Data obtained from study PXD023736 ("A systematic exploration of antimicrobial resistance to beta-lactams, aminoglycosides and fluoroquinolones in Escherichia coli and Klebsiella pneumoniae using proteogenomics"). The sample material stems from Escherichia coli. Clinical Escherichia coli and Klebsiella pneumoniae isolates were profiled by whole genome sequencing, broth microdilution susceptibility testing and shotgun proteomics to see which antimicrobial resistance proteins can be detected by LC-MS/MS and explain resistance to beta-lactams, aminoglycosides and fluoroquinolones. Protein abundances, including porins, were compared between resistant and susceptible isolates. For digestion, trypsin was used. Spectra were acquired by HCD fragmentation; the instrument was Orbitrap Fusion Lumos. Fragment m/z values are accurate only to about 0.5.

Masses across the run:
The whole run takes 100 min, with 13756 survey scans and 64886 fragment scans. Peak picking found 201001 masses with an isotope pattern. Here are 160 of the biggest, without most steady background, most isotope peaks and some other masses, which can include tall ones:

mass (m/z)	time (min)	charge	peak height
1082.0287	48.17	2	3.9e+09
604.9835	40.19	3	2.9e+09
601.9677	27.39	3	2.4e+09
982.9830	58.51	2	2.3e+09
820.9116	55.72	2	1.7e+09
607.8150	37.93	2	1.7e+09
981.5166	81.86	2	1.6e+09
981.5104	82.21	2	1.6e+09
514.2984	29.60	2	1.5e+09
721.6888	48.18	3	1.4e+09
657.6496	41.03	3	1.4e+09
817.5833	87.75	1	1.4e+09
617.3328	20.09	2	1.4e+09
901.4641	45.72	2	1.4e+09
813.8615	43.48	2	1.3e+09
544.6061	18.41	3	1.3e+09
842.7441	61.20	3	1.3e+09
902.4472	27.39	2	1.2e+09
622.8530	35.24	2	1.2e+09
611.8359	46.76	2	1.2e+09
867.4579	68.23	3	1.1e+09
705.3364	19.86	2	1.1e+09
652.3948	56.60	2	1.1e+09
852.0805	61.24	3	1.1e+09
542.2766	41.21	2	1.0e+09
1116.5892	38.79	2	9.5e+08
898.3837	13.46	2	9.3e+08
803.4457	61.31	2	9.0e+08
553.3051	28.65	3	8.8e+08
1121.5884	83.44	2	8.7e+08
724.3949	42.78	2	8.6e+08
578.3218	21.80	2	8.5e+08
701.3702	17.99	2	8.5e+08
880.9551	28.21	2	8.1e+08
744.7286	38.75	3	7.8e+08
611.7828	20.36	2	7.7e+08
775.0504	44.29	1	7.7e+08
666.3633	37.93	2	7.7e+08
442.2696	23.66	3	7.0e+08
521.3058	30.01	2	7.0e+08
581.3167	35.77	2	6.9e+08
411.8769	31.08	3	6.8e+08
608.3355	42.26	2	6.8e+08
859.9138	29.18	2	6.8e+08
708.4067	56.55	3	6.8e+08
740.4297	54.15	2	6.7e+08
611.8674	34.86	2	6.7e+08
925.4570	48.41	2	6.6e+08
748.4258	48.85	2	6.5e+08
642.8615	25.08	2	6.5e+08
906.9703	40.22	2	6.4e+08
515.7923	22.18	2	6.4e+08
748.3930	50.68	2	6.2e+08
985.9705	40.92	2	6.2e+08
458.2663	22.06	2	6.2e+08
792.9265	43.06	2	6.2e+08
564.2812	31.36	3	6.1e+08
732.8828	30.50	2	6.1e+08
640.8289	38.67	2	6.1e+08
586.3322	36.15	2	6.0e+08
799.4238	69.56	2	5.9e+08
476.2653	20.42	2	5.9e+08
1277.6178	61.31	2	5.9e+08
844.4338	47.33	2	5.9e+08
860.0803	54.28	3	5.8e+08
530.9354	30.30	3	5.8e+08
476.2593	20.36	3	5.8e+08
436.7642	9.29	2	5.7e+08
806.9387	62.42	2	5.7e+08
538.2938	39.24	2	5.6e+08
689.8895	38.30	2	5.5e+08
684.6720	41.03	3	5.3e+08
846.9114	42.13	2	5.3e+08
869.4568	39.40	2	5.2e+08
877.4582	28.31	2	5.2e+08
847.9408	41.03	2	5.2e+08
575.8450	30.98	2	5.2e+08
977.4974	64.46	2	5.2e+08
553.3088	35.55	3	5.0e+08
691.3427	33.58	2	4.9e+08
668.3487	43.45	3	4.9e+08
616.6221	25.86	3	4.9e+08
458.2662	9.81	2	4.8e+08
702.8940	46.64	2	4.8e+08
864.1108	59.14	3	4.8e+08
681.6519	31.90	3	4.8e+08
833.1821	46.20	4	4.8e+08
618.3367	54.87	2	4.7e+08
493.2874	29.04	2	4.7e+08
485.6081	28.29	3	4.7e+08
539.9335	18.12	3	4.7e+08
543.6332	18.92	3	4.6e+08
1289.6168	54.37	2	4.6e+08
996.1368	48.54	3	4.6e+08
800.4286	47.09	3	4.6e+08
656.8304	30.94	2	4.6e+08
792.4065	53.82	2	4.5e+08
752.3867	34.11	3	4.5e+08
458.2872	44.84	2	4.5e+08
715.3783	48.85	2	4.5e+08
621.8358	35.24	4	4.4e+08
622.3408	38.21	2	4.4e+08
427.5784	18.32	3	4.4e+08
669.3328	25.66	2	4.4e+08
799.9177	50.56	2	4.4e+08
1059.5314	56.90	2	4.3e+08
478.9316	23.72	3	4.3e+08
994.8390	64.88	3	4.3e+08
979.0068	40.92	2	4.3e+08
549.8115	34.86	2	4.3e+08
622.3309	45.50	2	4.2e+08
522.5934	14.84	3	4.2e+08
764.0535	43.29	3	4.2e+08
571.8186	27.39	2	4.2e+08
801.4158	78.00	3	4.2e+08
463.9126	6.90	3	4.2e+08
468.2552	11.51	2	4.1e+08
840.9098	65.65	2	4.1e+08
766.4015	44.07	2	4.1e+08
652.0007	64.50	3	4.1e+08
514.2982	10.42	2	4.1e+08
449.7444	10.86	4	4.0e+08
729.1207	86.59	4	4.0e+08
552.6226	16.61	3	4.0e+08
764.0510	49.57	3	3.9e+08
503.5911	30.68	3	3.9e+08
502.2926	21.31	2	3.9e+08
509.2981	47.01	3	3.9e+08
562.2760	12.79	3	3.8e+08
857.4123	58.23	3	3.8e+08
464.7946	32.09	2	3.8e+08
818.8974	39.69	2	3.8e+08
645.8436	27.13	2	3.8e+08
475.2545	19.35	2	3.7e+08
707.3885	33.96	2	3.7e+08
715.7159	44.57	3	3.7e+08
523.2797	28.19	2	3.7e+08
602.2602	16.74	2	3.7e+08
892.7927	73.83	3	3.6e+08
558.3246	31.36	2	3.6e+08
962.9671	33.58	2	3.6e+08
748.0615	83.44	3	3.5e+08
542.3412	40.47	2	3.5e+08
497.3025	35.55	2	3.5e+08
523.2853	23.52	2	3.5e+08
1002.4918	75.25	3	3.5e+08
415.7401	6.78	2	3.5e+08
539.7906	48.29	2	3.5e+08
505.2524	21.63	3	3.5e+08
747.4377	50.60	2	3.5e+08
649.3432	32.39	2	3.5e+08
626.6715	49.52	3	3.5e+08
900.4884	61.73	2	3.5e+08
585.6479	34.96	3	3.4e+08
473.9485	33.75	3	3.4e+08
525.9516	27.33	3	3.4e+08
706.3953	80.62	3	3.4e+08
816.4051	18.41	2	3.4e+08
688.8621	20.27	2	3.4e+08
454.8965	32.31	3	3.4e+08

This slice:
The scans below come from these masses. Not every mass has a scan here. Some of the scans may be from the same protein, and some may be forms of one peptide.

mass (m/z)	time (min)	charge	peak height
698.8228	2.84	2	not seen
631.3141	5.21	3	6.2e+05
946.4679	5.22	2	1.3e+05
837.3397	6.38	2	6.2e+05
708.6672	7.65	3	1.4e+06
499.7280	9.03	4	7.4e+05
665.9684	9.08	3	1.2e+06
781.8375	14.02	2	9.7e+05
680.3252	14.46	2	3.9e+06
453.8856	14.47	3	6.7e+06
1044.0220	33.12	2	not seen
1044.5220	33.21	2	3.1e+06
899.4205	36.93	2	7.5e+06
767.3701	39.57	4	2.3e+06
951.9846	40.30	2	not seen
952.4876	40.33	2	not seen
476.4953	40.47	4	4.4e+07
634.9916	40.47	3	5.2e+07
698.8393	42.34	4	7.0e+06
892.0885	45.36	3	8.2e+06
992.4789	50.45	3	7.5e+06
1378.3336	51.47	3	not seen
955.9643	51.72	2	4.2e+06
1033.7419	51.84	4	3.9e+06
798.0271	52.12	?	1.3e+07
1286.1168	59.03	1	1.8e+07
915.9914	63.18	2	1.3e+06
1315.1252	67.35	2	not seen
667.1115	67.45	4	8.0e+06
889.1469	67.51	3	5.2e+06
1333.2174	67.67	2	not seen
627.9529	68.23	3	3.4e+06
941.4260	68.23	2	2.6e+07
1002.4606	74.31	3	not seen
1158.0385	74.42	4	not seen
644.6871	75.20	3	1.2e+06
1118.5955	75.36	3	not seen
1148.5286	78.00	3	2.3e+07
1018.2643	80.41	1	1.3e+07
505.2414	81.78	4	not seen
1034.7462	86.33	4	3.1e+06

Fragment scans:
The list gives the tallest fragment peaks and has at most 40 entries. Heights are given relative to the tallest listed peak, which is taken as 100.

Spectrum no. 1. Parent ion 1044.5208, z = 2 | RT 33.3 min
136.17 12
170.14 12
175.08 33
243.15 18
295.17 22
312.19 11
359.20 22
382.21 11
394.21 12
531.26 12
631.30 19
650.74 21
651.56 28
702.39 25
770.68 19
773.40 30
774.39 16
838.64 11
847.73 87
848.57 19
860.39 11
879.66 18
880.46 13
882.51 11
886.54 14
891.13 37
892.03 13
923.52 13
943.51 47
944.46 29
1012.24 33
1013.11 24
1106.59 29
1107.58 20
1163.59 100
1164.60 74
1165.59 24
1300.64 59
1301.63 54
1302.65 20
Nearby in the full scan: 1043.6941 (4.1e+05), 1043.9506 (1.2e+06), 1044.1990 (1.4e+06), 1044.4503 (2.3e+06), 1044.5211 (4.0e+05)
Ions assigned:
1163.59 → y11
1164.60 → y11 isotope
1300.64 → y12
1301.63 → y12 isotope
943.51 → y9
175.08 → y1
773.40 → y7
944.46 → y9 isotope
1106.59 → y10
702.39 → y6
650.74 → y12²⁺
1107.58 → y10 isotope
631.30 → y5
243.15 → b2
879.66 → y17²⁺
774.39 → y7 isotope
886.54 → y8
136.17 → imm. Y
312.19 → b3-H2O
Match: LESPGGM(ox)VHGYGLAASQLQR picked at isotope +1, 0.99

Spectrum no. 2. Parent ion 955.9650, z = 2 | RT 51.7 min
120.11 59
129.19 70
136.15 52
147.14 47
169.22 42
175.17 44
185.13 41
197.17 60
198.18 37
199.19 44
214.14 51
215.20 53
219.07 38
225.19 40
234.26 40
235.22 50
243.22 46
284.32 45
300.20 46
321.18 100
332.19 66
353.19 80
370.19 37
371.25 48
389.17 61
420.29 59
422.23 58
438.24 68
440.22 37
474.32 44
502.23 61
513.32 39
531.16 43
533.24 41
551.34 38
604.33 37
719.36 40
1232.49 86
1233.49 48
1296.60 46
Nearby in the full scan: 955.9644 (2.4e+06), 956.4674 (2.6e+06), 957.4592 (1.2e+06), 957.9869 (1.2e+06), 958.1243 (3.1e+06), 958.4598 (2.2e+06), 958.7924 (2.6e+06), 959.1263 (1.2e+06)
Ions assigned:
321.18 → y3
353.19 → b3-H2O
129.19 → y1-H2O
420.29 → y4
215.20 → a2
371.25 → b3
147.14 → y1
243.22 → b2
531.16 → b4
533.24 → y5
719.36 → y7
234.26 → y2
225.19 → b2-H2O
513.32 → b4-H2O
604.33 → y6
Match: ELQC(cam)INM(ox)SSLDALVSSK, 0.99

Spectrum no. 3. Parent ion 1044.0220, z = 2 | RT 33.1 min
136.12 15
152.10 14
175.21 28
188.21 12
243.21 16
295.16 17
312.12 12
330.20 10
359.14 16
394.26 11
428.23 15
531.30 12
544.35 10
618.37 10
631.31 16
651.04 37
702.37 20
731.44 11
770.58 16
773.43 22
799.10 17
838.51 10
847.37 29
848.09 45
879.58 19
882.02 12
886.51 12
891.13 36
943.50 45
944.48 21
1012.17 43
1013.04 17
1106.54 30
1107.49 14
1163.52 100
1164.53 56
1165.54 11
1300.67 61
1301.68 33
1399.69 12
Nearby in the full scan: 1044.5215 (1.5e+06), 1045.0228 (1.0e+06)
Ions assigned:
1163.52 → y11
1300.67 → y12
1164.53 → y11 isotope
943.50 → y9
651.04 → y12²⁺
1301.68 → y12 isotope
1106.54 → y10
175.21 → y1
773.43 → y7
944.48 → y9 isotope
702.37 → y6
879.58 → y17²⁺
631.31 → y5
243.21 → b2
136.12 → imm. Y
1107.49 → y10 isotope
312.12 → b3-H2O
886.51 → y8
1399.69 → y13
330.20 → b3
544.35 → y4
Match: LESPGGM(ox)VHGYGLAASQLQR, 0.99

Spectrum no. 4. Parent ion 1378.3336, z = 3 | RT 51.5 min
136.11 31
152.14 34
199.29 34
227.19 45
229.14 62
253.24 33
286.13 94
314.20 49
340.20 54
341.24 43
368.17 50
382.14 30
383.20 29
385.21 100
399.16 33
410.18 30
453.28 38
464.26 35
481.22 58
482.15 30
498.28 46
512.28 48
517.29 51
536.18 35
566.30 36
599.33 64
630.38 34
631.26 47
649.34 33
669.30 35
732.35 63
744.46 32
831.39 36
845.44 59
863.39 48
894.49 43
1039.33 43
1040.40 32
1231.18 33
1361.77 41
Ions assigned:
385.21 → y3
845.44 → y7
512.28 → b5
227.19 → b2
1039.33 → y9
199.29 → a2
1231.18 → y22²⁺
1040.40 → y9 isotope
410.18 → b8-H2O²⁺
Match: IINNGVPESSFTLSIVPNDQVDQPDSQVVGHC(cam)ANDTHK picked at isotope +1, 0.55

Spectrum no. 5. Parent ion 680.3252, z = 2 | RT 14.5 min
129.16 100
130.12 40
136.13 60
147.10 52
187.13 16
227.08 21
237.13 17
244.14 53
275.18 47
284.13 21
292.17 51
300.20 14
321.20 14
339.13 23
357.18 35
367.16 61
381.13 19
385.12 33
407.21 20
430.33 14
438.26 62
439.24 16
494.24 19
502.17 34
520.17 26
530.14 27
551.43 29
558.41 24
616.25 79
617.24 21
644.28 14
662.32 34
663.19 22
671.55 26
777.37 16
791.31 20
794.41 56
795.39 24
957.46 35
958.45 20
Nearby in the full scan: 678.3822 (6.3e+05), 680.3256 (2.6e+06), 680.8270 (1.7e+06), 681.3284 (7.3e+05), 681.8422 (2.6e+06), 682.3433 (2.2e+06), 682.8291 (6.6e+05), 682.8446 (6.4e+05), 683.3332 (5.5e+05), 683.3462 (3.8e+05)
Ions assigned:
129.16 → y1-H2O
616.25 → y10²⁺
438.26 → y3
136.13 → imm. Y
794.41 → y6
147.10 → y1
275.18 → y2
957.46 → y7
385.12 → b4-H2O
551.43 → y4
671.55 → prec-H2O²⁺
558.41 → y9²⁺
795.39 → y6 isotope
227.08 → b2-H2O
284.13 → b3-H2O
958.45 → y7 isotope
791.31 → b7-H2O
777.37 → y6-NH3
439.24 → y3 isotope
Match: EN(deam)GTYNEIYKK, 0.95

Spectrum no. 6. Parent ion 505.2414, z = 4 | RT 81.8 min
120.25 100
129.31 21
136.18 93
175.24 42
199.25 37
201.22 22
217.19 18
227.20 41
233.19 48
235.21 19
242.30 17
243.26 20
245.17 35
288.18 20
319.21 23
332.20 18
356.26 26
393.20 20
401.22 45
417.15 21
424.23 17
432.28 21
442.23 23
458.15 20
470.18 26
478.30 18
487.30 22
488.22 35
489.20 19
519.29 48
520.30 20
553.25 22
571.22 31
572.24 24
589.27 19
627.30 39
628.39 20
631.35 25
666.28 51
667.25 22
Ions assigned: -
Match: not identified

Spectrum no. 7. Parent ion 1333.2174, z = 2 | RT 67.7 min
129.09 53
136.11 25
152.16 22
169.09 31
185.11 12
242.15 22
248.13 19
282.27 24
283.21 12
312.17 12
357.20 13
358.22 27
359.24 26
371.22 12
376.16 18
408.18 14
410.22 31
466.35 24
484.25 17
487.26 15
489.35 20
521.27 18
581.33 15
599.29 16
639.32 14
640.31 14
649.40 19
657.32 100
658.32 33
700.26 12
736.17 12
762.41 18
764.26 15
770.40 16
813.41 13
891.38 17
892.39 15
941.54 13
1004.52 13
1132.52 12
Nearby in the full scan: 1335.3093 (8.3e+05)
Ions assigned:
657.32 → y6
129.09 → y1-H2O
658.32 → y6 isotope
358.22 → y3-H2O
136.11 → imm. Y
466.35 → b4-H2O
489.35 → y4
248.13 → y2
762.41 → b6
376.16 → y3
891.38 → b7
484.25 → b4
599.29 → b5
770.40 → y7
581.33 → b5-H2O
640.31 → y6-NH3
639.32 → y6-H2O
1004.52 → b8
371.22 → b3
1132.52 → b9
Match: ELKLDYELKPM(ox)DFSGIIPALQTK, 0.99

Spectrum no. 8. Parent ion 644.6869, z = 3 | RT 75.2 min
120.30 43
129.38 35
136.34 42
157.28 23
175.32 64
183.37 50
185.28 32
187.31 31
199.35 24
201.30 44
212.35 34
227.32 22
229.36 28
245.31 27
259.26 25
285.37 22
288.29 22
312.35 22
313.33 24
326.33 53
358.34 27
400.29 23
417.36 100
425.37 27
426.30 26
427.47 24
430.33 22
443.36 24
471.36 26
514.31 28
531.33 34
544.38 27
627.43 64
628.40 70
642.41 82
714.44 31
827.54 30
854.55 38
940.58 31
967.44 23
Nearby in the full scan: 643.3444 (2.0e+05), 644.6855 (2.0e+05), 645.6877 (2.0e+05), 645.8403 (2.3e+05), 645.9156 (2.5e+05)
Ions assigned:
175.32 → y1
185.28 → b2
199.35 → b4²⁺
313.33 → b6²⁺
967.44 → y9
157.28 → a2 or y1-H2O
285.37 → y5²⁺
Match: IAPDLDQVLVALDEPPAR, 0.50 or LDNGEYDAIILAVAGLKR picked at isotope +1, 0.20
Another sequence also explains some of the peaks.

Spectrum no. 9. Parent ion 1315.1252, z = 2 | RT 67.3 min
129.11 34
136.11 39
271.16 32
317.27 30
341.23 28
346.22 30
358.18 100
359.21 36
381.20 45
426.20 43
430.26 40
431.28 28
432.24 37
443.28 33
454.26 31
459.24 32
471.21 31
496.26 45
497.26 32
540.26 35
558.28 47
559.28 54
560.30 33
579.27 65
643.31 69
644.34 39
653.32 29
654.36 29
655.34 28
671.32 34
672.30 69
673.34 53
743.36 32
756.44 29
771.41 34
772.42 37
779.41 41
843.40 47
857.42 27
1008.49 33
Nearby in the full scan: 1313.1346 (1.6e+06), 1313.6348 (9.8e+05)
Ions assigned:
358.18 → b4
672.30 → b7
643.31 → y5
843.40 → y7
496.26 → y4
381.20 → y3
644.34 → y5 isotope
359.21 → b4 isotope
129.11 → y1-H2O
443.28 → a5
471.21 → b5
454.26 → b5-NH3
654.36 → b7-H2O
756.44 → y6
341.23 → b4-NH3
857.42 → b9
Match: DANGINSNATSASLQLTQSIFDM(ox)SK, 0.90

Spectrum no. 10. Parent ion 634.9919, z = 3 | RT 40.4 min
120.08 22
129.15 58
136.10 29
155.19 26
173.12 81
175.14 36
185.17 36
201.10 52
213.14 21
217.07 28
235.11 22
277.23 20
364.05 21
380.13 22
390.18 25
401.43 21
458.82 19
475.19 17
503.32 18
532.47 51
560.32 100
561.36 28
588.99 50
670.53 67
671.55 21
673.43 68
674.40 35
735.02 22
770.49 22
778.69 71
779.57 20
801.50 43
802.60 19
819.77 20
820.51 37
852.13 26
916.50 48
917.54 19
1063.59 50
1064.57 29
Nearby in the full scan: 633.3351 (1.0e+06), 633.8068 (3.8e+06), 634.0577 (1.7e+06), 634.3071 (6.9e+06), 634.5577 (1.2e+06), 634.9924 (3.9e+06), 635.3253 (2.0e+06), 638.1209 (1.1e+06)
Ions assigned:
560.32 → y5
173.12 → a2
778.69 → y13²⁺
673.43 → y6
670.53 → y11²⁺
201.10 → b2
532.47 → y9²⁺
1063.59 → y9
588.99 → y10²⁺
916.50 → y8 or y15²⁺
801.50 → y7
175.14 → y1
674.40 → y6 isotope
1064.57 → y9 isotope
136.10 → imm. Y
561.36 → y5 isotope
852.13 → y14²⁺
390.18 → y3
120.08 → imm. F
735.02 → y12²⁺
401.43 → y7²⁺
802.60 → y7 isotope
458.82 → y8²⁺
503.32 → y4
Match: AEM(ox)SEYLFDKLGLSKR, 0.99

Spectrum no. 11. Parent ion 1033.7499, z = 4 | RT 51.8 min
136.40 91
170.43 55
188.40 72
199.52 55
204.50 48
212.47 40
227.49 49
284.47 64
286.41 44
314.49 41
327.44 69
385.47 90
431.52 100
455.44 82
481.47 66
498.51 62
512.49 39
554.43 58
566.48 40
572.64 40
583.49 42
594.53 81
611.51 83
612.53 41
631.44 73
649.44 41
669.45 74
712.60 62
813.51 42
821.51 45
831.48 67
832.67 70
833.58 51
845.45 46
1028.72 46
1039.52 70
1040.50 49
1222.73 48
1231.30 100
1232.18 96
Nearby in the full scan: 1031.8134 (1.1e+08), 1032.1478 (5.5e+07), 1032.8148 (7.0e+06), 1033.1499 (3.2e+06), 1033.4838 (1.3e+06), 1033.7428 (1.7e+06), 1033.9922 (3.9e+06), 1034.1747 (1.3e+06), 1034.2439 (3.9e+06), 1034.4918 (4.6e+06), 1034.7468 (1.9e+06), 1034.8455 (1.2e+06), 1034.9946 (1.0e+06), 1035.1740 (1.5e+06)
Ions assigned:
1231.30 → y22²⁺
385.47 → y3
611.51 → b6
455.44 → b4
1039.52 → y9
284.47 → y2
712.60 → y19³⁺
1040.50 → y9 isotope
227.49 → b2
845.45 → y7
821.51 → y22³⁺
612.53 → b6 isotope
512.49 → b5
Match: IINNGVPESSFTLSIVPNDQVDQPDSQVVGHC(cam)ANDTHK, 0.90

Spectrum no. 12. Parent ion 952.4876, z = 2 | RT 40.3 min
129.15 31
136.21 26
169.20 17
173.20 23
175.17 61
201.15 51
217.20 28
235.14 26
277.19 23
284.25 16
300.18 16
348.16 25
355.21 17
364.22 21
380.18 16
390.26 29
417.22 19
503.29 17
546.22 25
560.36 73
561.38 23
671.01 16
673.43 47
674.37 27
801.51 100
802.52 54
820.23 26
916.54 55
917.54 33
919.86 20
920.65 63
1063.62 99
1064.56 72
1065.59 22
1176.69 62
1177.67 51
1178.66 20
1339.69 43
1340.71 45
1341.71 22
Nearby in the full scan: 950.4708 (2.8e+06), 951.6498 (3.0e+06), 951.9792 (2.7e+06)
Ions assigned:
801.51 → y7
1063.62 → y9
560.36 → y5
1064.56 → y9 isotope
1176.69 → y10
175.17 → y1
916.54 → y8
802.52 → y7 isotope
1177.67 → y10 isotope
201.15 → b2
673.43 → y6
1340.71 → y11 isotope
1339.69 → y11
917.54 → y8 isotope
390.26 → y3
674.37 → y6 isotope
136.21 → imm. Y
348.16 → b3
546.22 → b5-H2O
561.38 → y5 isotope
173.20 → a2
417.22 → b4-H2O
503.29 → y4
Match: AEM(ox)SEYLFDKLGLSKR picked at isotope +1, 0.99

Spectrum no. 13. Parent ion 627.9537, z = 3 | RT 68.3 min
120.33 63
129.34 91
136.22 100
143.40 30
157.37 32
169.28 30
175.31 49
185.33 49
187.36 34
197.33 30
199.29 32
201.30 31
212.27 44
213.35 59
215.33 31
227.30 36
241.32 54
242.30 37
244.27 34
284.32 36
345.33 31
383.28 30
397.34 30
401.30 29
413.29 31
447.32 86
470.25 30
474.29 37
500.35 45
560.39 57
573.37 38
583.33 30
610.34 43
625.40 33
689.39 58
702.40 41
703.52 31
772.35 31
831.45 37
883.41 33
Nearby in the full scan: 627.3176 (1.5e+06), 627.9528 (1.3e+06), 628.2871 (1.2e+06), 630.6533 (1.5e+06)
Ions assigned:
136.22 → imm. Y
447.32 → y4
120.33 → imm. F
689.39 → y6
560.39 → y5
175.31 → y1
500.35 → y8²⁺
883.41 → b8
583.33 → b5
470.25 → b4
Match: (pyro)-QFPNIDNAYM(ox)ELGTNR, 0.90

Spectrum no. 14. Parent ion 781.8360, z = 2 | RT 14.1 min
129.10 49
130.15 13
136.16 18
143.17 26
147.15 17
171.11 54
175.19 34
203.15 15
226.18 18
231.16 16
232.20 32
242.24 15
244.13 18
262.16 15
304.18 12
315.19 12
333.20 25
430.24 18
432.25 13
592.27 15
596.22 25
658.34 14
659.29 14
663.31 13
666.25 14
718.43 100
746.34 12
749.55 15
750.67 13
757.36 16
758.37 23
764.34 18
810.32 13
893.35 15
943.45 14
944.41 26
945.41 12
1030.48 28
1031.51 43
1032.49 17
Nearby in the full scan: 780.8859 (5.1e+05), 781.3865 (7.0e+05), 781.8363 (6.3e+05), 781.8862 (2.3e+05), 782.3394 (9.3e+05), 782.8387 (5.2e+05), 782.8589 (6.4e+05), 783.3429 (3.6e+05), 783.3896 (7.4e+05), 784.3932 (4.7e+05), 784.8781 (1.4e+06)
Ions assigned:
171.11 → b2
129.10 → y1-H2O
143.17 → a2
333.20 → y3
136.16 → imm. Y
244.13 → y2-H2O
147.15 → y1
242.24 → b3
592.27 → y5
262.16 → y2
943.45 → a10
810.32 → y7
432.25 → y4
663.31 → y6
315.19 → y3-H2O
Match: VAASGGYM(ox)M(ox)AC(cam)VADK, 0.99

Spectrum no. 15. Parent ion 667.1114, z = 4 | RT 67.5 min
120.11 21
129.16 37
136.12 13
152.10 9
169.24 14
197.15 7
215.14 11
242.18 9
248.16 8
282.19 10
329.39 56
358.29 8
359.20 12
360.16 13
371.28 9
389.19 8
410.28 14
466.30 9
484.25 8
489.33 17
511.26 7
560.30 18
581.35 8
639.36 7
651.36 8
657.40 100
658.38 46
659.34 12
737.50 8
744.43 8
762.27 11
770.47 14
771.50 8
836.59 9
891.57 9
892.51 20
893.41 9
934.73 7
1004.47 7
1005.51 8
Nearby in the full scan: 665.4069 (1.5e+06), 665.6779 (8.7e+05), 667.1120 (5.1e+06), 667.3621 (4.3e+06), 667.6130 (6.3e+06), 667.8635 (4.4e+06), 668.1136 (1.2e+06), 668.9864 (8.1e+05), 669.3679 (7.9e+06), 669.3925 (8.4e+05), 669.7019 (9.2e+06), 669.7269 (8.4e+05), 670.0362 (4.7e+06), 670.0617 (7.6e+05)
The same neutral mass as scan 7, in a different charge state and at about the same time. Shared peaks include scan 7's b4, b6, b7, b8, y2, y4, y6 and y7.
Ions assigned:
657.40 → y6
329.39 → y6²⁺
658.38 → y6 isotope
129.16 → y1-H2O
120.11 → imm. F
560.30 → y5
489.33 → y4
770.47 → y7
136.12 → imm. Y
359.20 → y3-NH3
762.27 → b6
215.14 → a2
891.57 → b7
466.30 → b4-H2O
371.28 → b3
358.29 → y3-H2O
771.50 → y7 isotope
1005.51 → b17²⁺
744.43 → b6-H2O
581.35 → b5-H2O
737.50 → b12-H2O²⁺
248.16 → y2
484.25 → b4
1004.47 → b8
639.36 → y6-H2O
Match: ELKLDYELKPM(ox)DFSGIIPALQTK, 0.99

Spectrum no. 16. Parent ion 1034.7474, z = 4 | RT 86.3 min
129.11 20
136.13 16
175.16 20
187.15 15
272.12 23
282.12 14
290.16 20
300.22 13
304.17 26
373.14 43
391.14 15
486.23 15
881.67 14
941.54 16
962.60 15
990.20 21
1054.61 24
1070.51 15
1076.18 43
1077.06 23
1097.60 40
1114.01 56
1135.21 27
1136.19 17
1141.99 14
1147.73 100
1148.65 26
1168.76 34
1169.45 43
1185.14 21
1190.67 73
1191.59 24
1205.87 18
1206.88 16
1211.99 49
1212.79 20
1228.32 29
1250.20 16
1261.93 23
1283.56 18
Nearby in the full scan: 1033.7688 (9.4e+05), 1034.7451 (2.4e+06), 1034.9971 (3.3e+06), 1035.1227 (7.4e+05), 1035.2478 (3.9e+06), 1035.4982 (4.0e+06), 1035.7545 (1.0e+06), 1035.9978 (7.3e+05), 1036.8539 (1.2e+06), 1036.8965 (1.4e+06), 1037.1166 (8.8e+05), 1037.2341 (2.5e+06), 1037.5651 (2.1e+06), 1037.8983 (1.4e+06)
Ions assigned: -
Match: none found

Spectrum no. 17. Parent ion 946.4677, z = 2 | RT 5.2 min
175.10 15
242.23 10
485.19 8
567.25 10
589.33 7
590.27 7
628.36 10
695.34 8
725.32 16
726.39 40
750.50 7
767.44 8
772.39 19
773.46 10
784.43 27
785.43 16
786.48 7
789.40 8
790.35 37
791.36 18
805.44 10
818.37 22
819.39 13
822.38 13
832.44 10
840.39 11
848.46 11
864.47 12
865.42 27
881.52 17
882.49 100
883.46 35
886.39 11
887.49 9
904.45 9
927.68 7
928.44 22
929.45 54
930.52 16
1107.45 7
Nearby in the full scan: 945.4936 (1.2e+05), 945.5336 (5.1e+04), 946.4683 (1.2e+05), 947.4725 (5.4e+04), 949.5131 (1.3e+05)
Ions assigned:
818.37 → b8
175.10 → y1
819.39 → b8 isotope
567.25 → y4
832.44 → y6
242.23 → b2
904.45 → a9
695.34 → y5
Match: IQTSTETGNQHKYQTR, 0.90

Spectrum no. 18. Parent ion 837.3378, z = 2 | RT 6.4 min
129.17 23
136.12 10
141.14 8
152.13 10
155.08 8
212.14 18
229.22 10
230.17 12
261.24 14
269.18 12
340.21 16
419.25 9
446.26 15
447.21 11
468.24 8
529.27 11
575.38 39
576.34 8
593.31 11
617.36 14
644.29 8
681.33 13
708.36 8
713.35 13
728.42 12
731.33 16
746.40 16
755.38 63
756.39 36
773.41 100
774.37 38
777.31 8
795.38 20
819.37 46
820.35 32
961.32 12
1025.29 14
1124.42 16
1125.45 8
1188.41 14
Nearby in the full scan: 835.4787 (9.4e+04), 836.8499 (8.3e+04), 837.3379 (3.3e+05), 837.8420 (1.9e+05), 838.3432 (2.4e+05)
Ions assigned:
773.41 → y14²⁺
575.38 → y5-H2O
129.17 → b2 or y1-H2O
795.38 → y7
746.40 → b8-H2O
340.21 → b5-H2O
446.26 → y4
261.24 → y2
1025.29 → y9
1188.41 → y10
593.31 → y5
136.12 → imm. Y
229.22 → a4
708.36 → y6
576.34 → y5-H2O isotope
777.31 → y7-H2O
468.24 → b6-H2O
Match: GAAGTQYDDSN(deam)M(ox)GQNK, 0.90

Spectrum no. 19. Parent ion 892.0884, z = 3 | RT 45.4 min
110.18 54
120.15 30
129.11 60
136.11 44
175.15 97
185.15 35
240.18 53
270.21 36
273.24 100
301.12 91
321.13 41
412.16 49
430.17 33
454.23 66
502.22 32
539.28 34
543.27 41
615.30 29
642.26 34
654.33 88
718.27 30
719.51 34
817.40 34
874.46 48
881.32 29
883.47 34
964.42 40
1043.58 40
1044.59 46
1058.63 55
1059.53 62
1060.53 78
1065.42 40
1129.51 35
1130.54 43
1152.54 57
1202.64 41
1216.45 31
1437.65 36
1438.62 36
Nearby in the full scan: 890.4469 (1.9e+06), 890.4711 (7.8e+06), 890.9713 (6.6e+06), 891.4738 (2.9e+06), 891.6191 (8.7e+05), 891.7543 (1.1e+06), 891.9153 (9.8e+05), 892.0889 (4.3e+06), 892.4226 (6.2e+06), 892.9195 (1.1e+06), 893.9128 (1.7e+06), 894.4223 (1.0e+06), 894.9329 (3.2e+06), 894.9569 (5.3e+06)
Ions assigned:
273.24 → b3
175.15 → y1
1060.53 → b10
110.18 → imm. H
136.11 → imm. Y
543.27 → y5
539.28 → y15³⁺
615.30 → b17³⁺
Match: NSANALC(cam)NSQIQGIYHATTSSSPPR, 0.50

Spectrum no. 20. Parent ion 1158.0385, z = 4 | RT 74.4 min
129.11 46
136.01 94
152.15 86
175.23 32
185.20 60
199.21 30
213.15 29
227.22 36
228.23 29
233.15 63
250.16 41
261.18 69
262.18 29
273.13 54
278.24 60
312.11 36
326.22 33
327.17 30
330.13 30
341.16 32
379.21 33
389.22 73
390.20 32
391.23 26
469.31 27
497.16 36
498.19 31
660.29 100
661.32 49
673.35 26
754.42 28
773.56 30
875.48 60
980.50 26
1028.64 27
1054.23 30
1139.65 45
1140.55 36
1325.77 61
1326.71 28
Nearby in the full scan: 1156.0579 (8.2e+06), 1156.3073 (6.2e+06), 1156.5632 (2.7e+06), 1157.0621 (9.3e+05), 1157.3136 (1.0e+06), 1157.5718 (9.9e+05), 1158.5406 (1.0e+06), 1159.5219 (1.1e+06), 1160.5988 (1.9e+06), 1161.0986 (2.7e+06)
Ions assigned: -
Match: not identified

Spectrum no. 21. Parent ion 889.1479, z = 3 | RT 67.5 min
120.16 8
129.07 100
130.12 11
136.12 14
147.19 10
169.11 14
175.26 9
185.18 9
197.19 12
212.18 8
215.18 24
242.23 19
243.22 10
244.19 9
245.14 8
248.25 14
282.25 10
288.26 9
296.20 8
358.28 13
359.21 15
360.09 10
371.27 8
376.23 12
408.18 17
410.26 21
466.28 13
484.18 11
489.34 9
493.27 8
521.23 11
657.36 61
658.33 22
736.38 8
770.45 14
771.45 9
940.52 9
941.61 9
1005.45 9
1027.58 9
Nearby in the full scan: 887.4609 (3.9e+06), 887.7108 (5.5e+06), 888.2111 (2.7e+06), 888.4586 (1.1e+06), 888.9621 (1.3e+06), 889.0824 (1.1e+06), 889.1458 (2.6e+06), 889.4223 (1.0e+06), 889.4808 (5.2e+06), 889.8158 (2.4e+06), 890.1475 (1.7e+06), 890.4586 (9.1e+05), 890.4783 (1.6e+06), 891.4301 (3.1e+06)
The same neutral mass as scan 7, at another charge and at about the same time. Recurring here: scan 7's b3, b4, y2, y3, y4, y6 and y7.
Ions assigned:
129.07 → y1-H2O
657.36 → y6
215.18 → a2
658.33 → y6 isotope
359.21 → y3-NH3
136.12 → imm. Y
248.25 → y2
770.45 → y7
466.28 → b4-H2O
358.28 → y3-H2O
376.23 → y3
484.18 → b4
147.19 → y1
1027.58 → y10
489.34 → y4
1005.45 → b17²⁺
940.52 → y9
771.45 → y7 isotope
120.16 → imm. F
371.27 → b3
Match: ELKLDYELKPM(ox)DFSGIIPALQTK, 0.99

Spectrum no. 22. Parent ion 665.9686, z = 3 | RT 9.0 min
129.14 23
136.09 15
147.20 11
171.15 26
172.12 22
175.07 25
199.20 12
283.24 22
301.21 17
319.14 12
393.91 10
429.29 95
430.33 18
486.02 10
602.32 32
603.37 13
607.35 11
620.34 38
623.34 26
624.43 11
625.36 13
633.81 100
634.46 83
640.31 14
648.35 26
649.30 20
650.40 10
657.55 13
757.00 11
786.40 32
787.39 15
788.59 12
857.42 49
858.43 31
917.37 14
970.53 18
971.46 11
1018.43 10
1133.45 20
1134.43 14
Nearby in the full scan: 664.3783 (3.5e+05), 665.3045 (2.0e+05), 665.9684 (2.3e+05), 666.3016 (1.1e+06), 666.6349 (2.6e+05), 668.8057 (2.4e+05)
Ions assigned:
429.29 → y4
857.42 → y8
786.40 → y7
858.43 → y8 isotope
623.34 → y6
430.33 → y4 isotope
970.53 → y9
787.39 → y7 isotope
136.09 → imm. Y
319.14 → b3
624.43 → y6 isotope
971.46 → y9 isotope
147.20 → y1
607.35 → y12²⁺
486.02 → y9²⁺
393.91 → y7²⁺
Match: GNM(ox)TSEM(ox)DGAIAYGHPGKK, 0.99

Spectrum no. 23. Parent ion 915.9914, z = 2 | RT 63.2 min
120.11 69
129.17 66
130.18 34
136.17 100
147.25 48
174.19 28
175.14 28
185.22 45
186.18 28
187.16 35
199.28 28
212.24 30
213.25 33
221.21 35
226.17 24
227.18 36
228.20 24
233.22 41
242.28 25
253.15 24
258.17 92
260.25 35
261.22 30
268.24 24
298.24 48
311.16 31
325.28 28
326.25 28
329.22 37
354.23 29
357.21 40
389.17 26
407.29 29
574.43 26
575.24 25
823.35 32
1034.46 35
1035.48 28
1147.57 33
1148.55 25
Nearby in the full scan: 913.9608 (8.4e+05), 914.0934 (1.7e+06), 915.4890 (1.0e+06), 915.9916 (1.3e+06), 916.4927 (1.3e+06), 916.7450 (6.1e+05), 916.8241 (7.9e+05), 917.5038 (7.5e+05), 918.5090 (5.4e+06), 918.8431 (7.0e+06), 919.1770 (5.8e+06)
Ions assigned:
136.17 → imm. Y
258.17 → b3
120.11 → imm. F
129.17 → y1-H2O
147.25 → y1
357.21 → b4
329.22 → a4
1034.46 → b10
260.25 → y2
187.16 → b2
1147.57 → b11
823.35 → b8
407.29 → y3
1035.48 → b10 isotope
574.43 → b11²⁺
242.28 → y2-H2O
1148.55 → b11 isotope
Match: ADAVLHDTPNILYFIK picked at isotope +1, 0.75 or ADAVLHDTPN(deam)ILYFIK, 0.15
Deamidation and a 13C precursor both add about 1 Da.

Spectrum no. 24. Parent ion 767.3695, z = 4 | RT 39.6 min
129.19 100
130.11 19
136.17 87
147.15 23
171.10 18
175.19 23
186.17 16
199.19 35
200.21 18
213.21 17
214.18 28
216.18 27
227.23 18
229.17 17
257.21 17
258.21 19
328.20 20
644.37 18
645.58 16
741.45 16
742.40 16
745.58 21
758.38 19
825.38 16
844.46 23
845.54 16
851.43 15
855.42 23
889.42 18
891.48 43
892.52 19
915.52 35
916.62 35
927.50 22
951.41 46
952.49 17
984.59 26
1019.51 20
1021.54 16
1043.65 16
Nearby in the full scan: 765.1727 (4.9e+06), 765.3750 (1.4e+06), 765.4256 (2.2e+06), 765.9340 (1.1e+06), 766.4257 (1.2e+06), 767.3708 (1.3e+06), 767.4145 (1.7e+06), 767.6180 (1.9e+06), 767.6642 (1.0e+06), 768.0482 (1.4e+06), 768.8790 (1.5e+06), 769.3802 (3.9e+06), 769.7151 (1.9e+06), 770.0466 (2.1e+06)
Ions assigned:
129.19 → y1-H2O
136.17 → imm. Y
214.18 → b2
147.15 → y1
328.20 → b3
258.21 → y2-NH3
889.42 → y7
257.21 → y2-H2O
186.17 → a2
Match: VNNLSEQYKEM(ox)KEELAAALM(ox)DSHQQK, 0.60

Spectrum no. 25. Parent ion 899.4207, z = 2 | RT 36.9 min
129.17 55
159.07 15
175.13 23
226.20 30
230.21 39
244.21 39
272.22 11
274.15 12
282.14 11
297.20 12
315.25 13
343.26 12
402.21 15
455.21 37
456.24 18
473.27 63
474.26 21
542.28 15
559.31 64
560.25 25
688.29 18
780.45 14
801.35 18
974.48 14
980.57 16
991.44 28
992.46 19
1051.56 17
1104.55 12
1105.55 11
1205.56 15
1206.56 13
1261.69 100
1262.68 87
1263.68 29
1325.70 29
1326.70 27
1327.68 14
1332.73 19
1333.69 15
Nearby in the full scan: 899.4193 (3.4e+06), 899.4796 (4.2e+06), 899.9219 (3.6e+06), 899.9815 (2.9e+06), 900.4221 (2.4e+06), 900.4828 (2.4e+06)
Ions assigned:
559.31 → y5
230.21 → b2
991.44 → y8
560.25 → y5 isotope
175.13 → y1
992.46 → y8 isotope
688.29 → y6
801.35 → y7
1205.56 → y10
542.28 → y5-NH3
974.48 → y8-NH3
1206.56 → y10 isotope
1104.55 → y9
Match: TQM(ox)SETIW(kyn)LEPASER, 0.90

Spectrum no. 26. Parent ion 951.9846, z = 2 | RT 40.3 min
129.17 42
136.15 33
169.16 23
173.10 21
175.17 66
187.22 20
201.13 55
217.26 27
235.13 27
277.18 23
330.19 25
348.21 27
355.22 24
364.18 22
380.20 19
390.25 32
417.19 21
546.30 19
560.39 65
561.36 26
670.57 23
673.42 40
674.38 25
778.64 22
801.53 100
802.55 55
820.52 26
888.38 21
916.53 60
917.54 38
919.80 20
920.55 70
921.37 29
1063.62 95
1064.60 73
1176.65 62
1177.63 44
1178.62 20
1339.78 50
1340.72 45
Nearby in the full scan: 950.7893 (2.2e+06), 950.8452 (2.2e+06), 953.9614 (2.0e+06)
Same neutral mass as scan 10, in a different charge state and at about the same time. Recurring here: that scan's y1, y3, y5, y6, y7, y9, y11²⁺ and y13²⁺.
Ions assigned:
801.53 → y7
1063.62 → y9
1064.60 → y9 isotope
175.17 → y1
560.39 → y5
1176.65 → y10
916.53 → y8
802.55 → y7 isotope
201.13 → b2
1339.78 → y11
1340.72 → y11 isotope
1177.63 → y10 isotope
673.42 → y6
917.54 → y8 isotope
136.15 → imm. Y
390.25 → y3
348.21 → b3
561.36 → y5 isotope
330.19 → b3-H2O
670.57 → y11²⁺
778.64 → y13²⁺
417.19 → b4-H2O
173.10 → a2
546.30 → b5-H2O
Match: AEM(ox)SEYLFDKLGLSKR, 0.99

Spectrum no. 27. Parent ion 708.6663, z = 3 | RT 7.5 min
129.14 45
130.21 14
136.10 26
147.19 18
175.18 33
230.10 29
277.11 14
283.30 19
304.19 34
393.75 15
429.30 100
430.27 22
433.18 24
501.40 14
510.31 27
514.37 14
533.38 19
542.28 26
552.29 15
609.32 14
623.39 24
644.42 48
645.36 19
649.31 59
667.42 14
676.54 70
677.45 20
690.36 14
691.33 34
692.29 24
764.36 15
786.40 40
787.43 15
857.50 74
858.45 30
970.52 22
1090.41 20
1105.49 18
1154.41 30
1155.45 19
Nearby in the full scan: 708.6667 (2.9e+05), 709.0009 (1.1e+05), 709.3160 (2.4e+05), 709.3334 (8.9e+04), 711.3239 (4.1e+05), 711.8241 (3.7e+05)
Against scan 22, the neutral mass is about 128.09 Da heavier. Recurring here: that scan's y1, y4, y6, y7, y7²⁺, y8 and y9.
Ions assigned:
429.30 → y4
857.50 → y8
129.14 → y1-H2O
786.40 → y7
1154.41 → b11
858.45 → y8 isotope
136.10 → imm. Y
542.28 → b10²⁺
623.39 → y6
970.52 → y9
430.27 → y4 isotope
533.38 → b10-H2O²⁺
1155.45 → b11 isotope
147.19 → y1
787.43 → y7 isotope
764.36 → b7
393.75 → y7²⁺
609.32 → y17³⁺
Match: KGNM(ox)TSEM(ox)DGAIAYGHPGKK, 0.90

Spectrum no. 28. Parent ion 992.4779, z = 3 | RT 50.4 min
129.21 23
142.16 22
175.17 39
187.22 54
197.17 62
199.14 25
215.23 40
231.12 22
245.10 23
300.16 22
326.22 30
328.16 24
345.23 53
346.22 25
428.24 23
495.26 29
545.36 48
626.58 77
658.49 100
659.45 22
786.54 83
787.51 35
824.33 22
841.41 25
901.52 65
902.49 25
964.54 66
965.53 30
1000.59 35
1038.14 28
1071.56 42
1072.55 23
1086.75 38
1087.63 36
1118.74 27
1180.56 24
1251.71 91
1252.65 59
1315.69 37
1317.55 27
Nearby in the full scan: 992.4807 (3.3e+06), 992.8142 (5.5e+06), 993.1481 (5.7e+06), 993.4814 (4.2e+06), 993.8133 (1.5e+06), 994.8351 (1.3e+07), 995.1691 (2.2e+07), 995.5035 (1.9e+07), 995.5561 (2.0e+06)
Ions assigned: -
Match: unassigned

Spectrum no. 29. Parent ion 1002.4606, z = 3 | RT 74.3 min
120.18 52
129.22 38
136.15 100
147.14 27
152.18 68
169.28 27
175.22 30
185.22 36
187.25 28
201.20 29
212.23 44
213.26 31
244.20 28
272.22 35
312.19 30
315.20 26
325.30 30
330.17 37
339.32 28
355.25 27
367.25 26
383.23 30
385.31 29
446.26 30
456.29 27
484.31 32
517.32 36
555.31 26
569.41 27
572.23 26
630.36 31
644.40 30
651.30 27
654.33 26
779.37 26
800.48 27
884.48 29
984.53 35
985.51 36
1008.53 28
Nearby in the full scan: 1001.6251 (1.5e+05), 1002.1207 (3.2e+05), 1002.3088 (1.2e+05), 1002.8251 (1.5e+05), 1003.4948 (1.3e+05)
Ions assigned: -
Match: no peptide assigned

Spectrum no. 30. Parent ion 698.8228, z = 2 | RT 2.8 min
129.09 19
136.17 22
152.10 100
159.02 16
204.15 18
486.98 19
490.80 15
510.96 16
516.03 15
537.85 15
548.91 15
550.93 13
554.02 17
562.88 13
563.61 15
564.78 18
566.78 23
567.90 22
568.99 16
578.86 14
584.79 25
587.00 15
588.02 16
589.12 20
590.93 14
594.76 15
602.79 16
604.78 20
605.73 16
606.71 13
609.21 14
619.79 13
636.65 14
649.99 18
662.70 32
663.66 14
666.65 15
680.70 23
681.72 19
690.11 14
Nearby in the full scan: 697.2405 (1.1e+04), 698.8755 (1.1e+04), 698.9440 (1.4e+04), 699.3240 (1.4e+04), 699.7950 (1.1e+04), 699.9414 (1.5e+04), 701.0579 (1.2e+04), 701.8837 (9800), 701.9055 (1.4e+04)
Ions assigned:
129.09 → y1-H2O
204.15 → y2
690.11 → prec-H2O²⁺
Match: NTSDKDM(ox)SGLQGK, 0.90

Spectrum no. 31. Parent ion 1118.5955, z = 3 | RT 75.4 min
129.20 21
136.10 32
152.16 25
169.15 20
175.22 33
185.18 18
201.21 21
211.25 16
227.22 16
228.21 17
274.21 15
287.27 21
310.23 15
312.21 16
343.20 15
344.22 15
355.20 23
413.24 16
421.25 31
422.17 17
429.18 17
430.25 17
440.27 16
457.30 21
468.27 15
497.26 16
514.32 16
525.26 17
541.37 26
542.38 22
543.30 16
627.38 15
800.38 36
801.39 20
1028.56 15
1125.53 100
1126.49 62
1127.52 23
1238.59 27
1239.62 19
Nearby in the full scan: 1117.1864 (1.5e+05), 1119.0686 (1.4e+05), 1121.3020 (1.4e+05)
Ions assigned: -
Match: not identified

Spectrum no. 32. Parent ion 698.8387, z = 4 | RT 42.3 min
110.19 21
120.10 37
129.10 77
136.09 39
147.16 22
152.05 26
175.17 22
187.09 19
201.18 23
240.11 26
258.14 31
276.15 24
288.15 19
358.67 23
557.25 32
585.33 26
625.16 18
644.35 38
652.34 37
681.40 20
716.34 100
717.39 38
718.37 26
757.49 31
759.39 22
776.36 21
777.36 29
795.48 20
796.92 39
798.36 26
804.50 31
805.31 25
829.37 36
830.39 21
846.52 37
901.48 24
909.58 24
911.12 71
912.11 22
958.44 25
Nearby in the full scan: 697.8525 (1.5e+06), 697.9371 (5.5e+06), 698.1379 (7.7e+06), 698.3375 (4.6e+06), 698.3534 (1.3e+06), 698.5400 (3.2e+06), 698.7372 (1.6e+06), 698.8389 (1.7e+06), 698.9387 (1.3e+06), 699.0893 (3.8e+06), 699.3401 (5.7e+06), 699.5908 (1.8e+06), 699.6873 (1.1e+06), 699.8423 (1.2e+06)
Ions assigned:
716.34 → b6
129.10 → y1-H2O
136.09 → imm. Y
717.39 → b6 isotope
120.10 → a1
829.37 → b7
557.25 → y5-NH3 or y9²⁺
804.50 → y14²⁺
798.36 → y21³⁺
958.44 → b8
276.15 → y2
358.67 → b6²⁺
201.18 → b3²⁺
759.39 → y7
147.16 → y1
110.19 → imm. H
830.39 → b7 isotope
795.48 → y14-H2O²⁺
Match: M(ox)RPSLDIEQVATGEHW(kyn)YGQQAVEK, 0.80

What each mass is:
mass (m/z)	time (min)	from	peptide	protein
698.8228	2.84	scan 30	NTSDKDM(ox)SGLQGK	traT
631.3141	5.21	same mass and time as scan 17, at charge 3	IQTSTETGNQHKYQTR	traT
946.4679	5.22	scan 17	IQTSTETGNQHKYQTR	traT
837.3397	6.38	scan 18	GAAGTQYDDSN(deam)M(ox)GQNK	tolC
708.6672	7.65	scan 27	KGNM(ox)TSEM(ox)DGAIAYGHPGKK	nanY
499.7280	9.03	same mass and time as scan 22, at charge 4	GNM(ox)TSEM(ox)DGAIAYGHPGKK	nanY
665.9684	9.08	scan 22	GNM(ox)TSEM(ox)DGAIAYGHPGKK	nanY
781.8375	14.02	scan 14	VAASGGYM(ox)M(ox)AC(cam)VADK	sohB
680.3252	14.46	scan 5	EN(deam)GTYNEIYKK	glnH
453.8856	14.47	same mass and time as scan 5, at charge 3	EN(deam)GTYNEIYKK	glnH
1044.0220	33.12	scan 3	LESPGGM(ox)VHGYGLAASQLQR	sohB
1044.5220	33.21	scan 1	LESPGGM(ox)VHGYGLAASQLQR picked at isotope +1	sohB
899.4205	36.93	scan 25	TQM(ox)SETIW(kyn)LEPASER	traT
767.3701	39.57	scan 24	VNNLSEQYKEM(ox)KEELAAALM(ox)DSHQQK (uncertain)	sohB, if the peptide is right
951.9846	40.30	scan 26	AEM(ox)SEYLFDKLGLSKR	ihfA
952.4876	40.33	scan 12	AEM(ox)SEYLFDKLGLSKR picked at isotope +1	ihfA
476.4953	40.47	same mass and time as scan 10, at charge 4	AEM(ox)SEYLFDKLGLSKR	ihfA
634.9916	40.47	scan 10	AEM(ox)SEYLFDKLGLSKR	ihfA
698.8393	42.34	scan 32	M(ox)RPSLDIEQVATGEHW(kyn)YGQQAVEK (uncertain)	sohB, if the peptide is right
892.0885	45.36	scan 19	NSANALC(cam)NSQIQGIYHATTSSSPPR (only a guess)	Uncharacterized protein (A0AAN1AFZ7), if the peptide is right
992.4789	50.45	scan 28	not assigned	-
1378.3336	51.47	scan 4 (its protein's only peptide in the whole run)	IINNGVPESSFTLSIVPNDQVDQPDSQVVGHC(cam)ANDTHK picked at isotope +1 (uncertain)	ynfD, if the peptide is right (rests on one peptide)
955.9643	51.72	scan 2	ELQC(cam)INM(ox)SSLDALVSSK	nanY
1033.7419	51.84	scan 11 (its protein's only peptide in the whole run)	IINNGVPESSFTLSIVPNDQVDQPDSQVVGHC(cam)ANDTHK	ynfD (rests on one peptide)
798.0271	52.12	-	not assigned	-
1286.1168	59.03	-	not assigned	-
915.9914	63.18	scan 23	ADAVLHDTPNILYFIK picked at isotope +1 (uncertain)	glnH
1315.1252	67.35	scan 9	DANGINSNATSASLQLTQSIFDM(ox)SK	tolC
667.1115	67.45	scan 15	ELKLDYELKPM(ox)DFSGIIPALQTK	glnH
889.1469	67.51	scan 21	ELKLDYELKPM(ox)DFSGIIPALQTK	glnH
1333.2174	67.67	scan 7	ELKLDYELKPM(ox)DFSGIIPALQTK	glnH
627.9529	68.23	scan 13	(pyro)-QFPNIDNAYM(ox)ELGTNR	glnH
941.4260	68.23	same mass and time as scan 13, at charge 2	(pyro)-QFPNIDNAYM(ox)ELGTNR	glnH
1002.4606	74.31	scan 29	not assigned	-
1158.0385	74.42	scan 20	not assigned	-
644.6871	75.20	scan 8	IAPDLDQVLVALDEPPAR (uncertain)	kdpD, if the peptide is right
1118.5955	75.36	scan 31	not assigned	-
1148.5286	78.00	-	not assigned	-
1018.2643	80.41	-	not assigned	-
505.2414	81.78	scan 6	not assigned	-
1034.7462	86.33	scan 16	not assigned	-

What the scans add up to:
- Scans 1, 3 and 14: 2 peptides of Probable protease SohB (sohB, P0AG14). These scans cover residues 141-160 and 175-189 of its 349 residues. Scans 24 and 32 may belong here too.
- Scans 2, 22 and 27: 3 peptides of 2,7-anhydro-N-acetylneuraminate hydratase (nanY, P39353). These scans cover residues 43-59 and 283-302 of its 372 residues.
- Scans 5, 7, 13, 15, 21 and 23: 4 peptides of Glutamine-binding periplasmic protein (glnH, P0AEQ5). These scans cover residues 60-82, 157-188 and 231-241 of its 248 residues.
- Scans 9 and 18: 2 peptides of Outer membrane protein TolC (tolC, P02930). These scans cover residues 78-102 and 290-305 of its 493 residues.
- Scans 17, 25 and 30: 3 peptides of TraT complement resistance protein (traT, P13979). These scans cover residues 38-52, 60-72 and 198-213 of its 244 residues.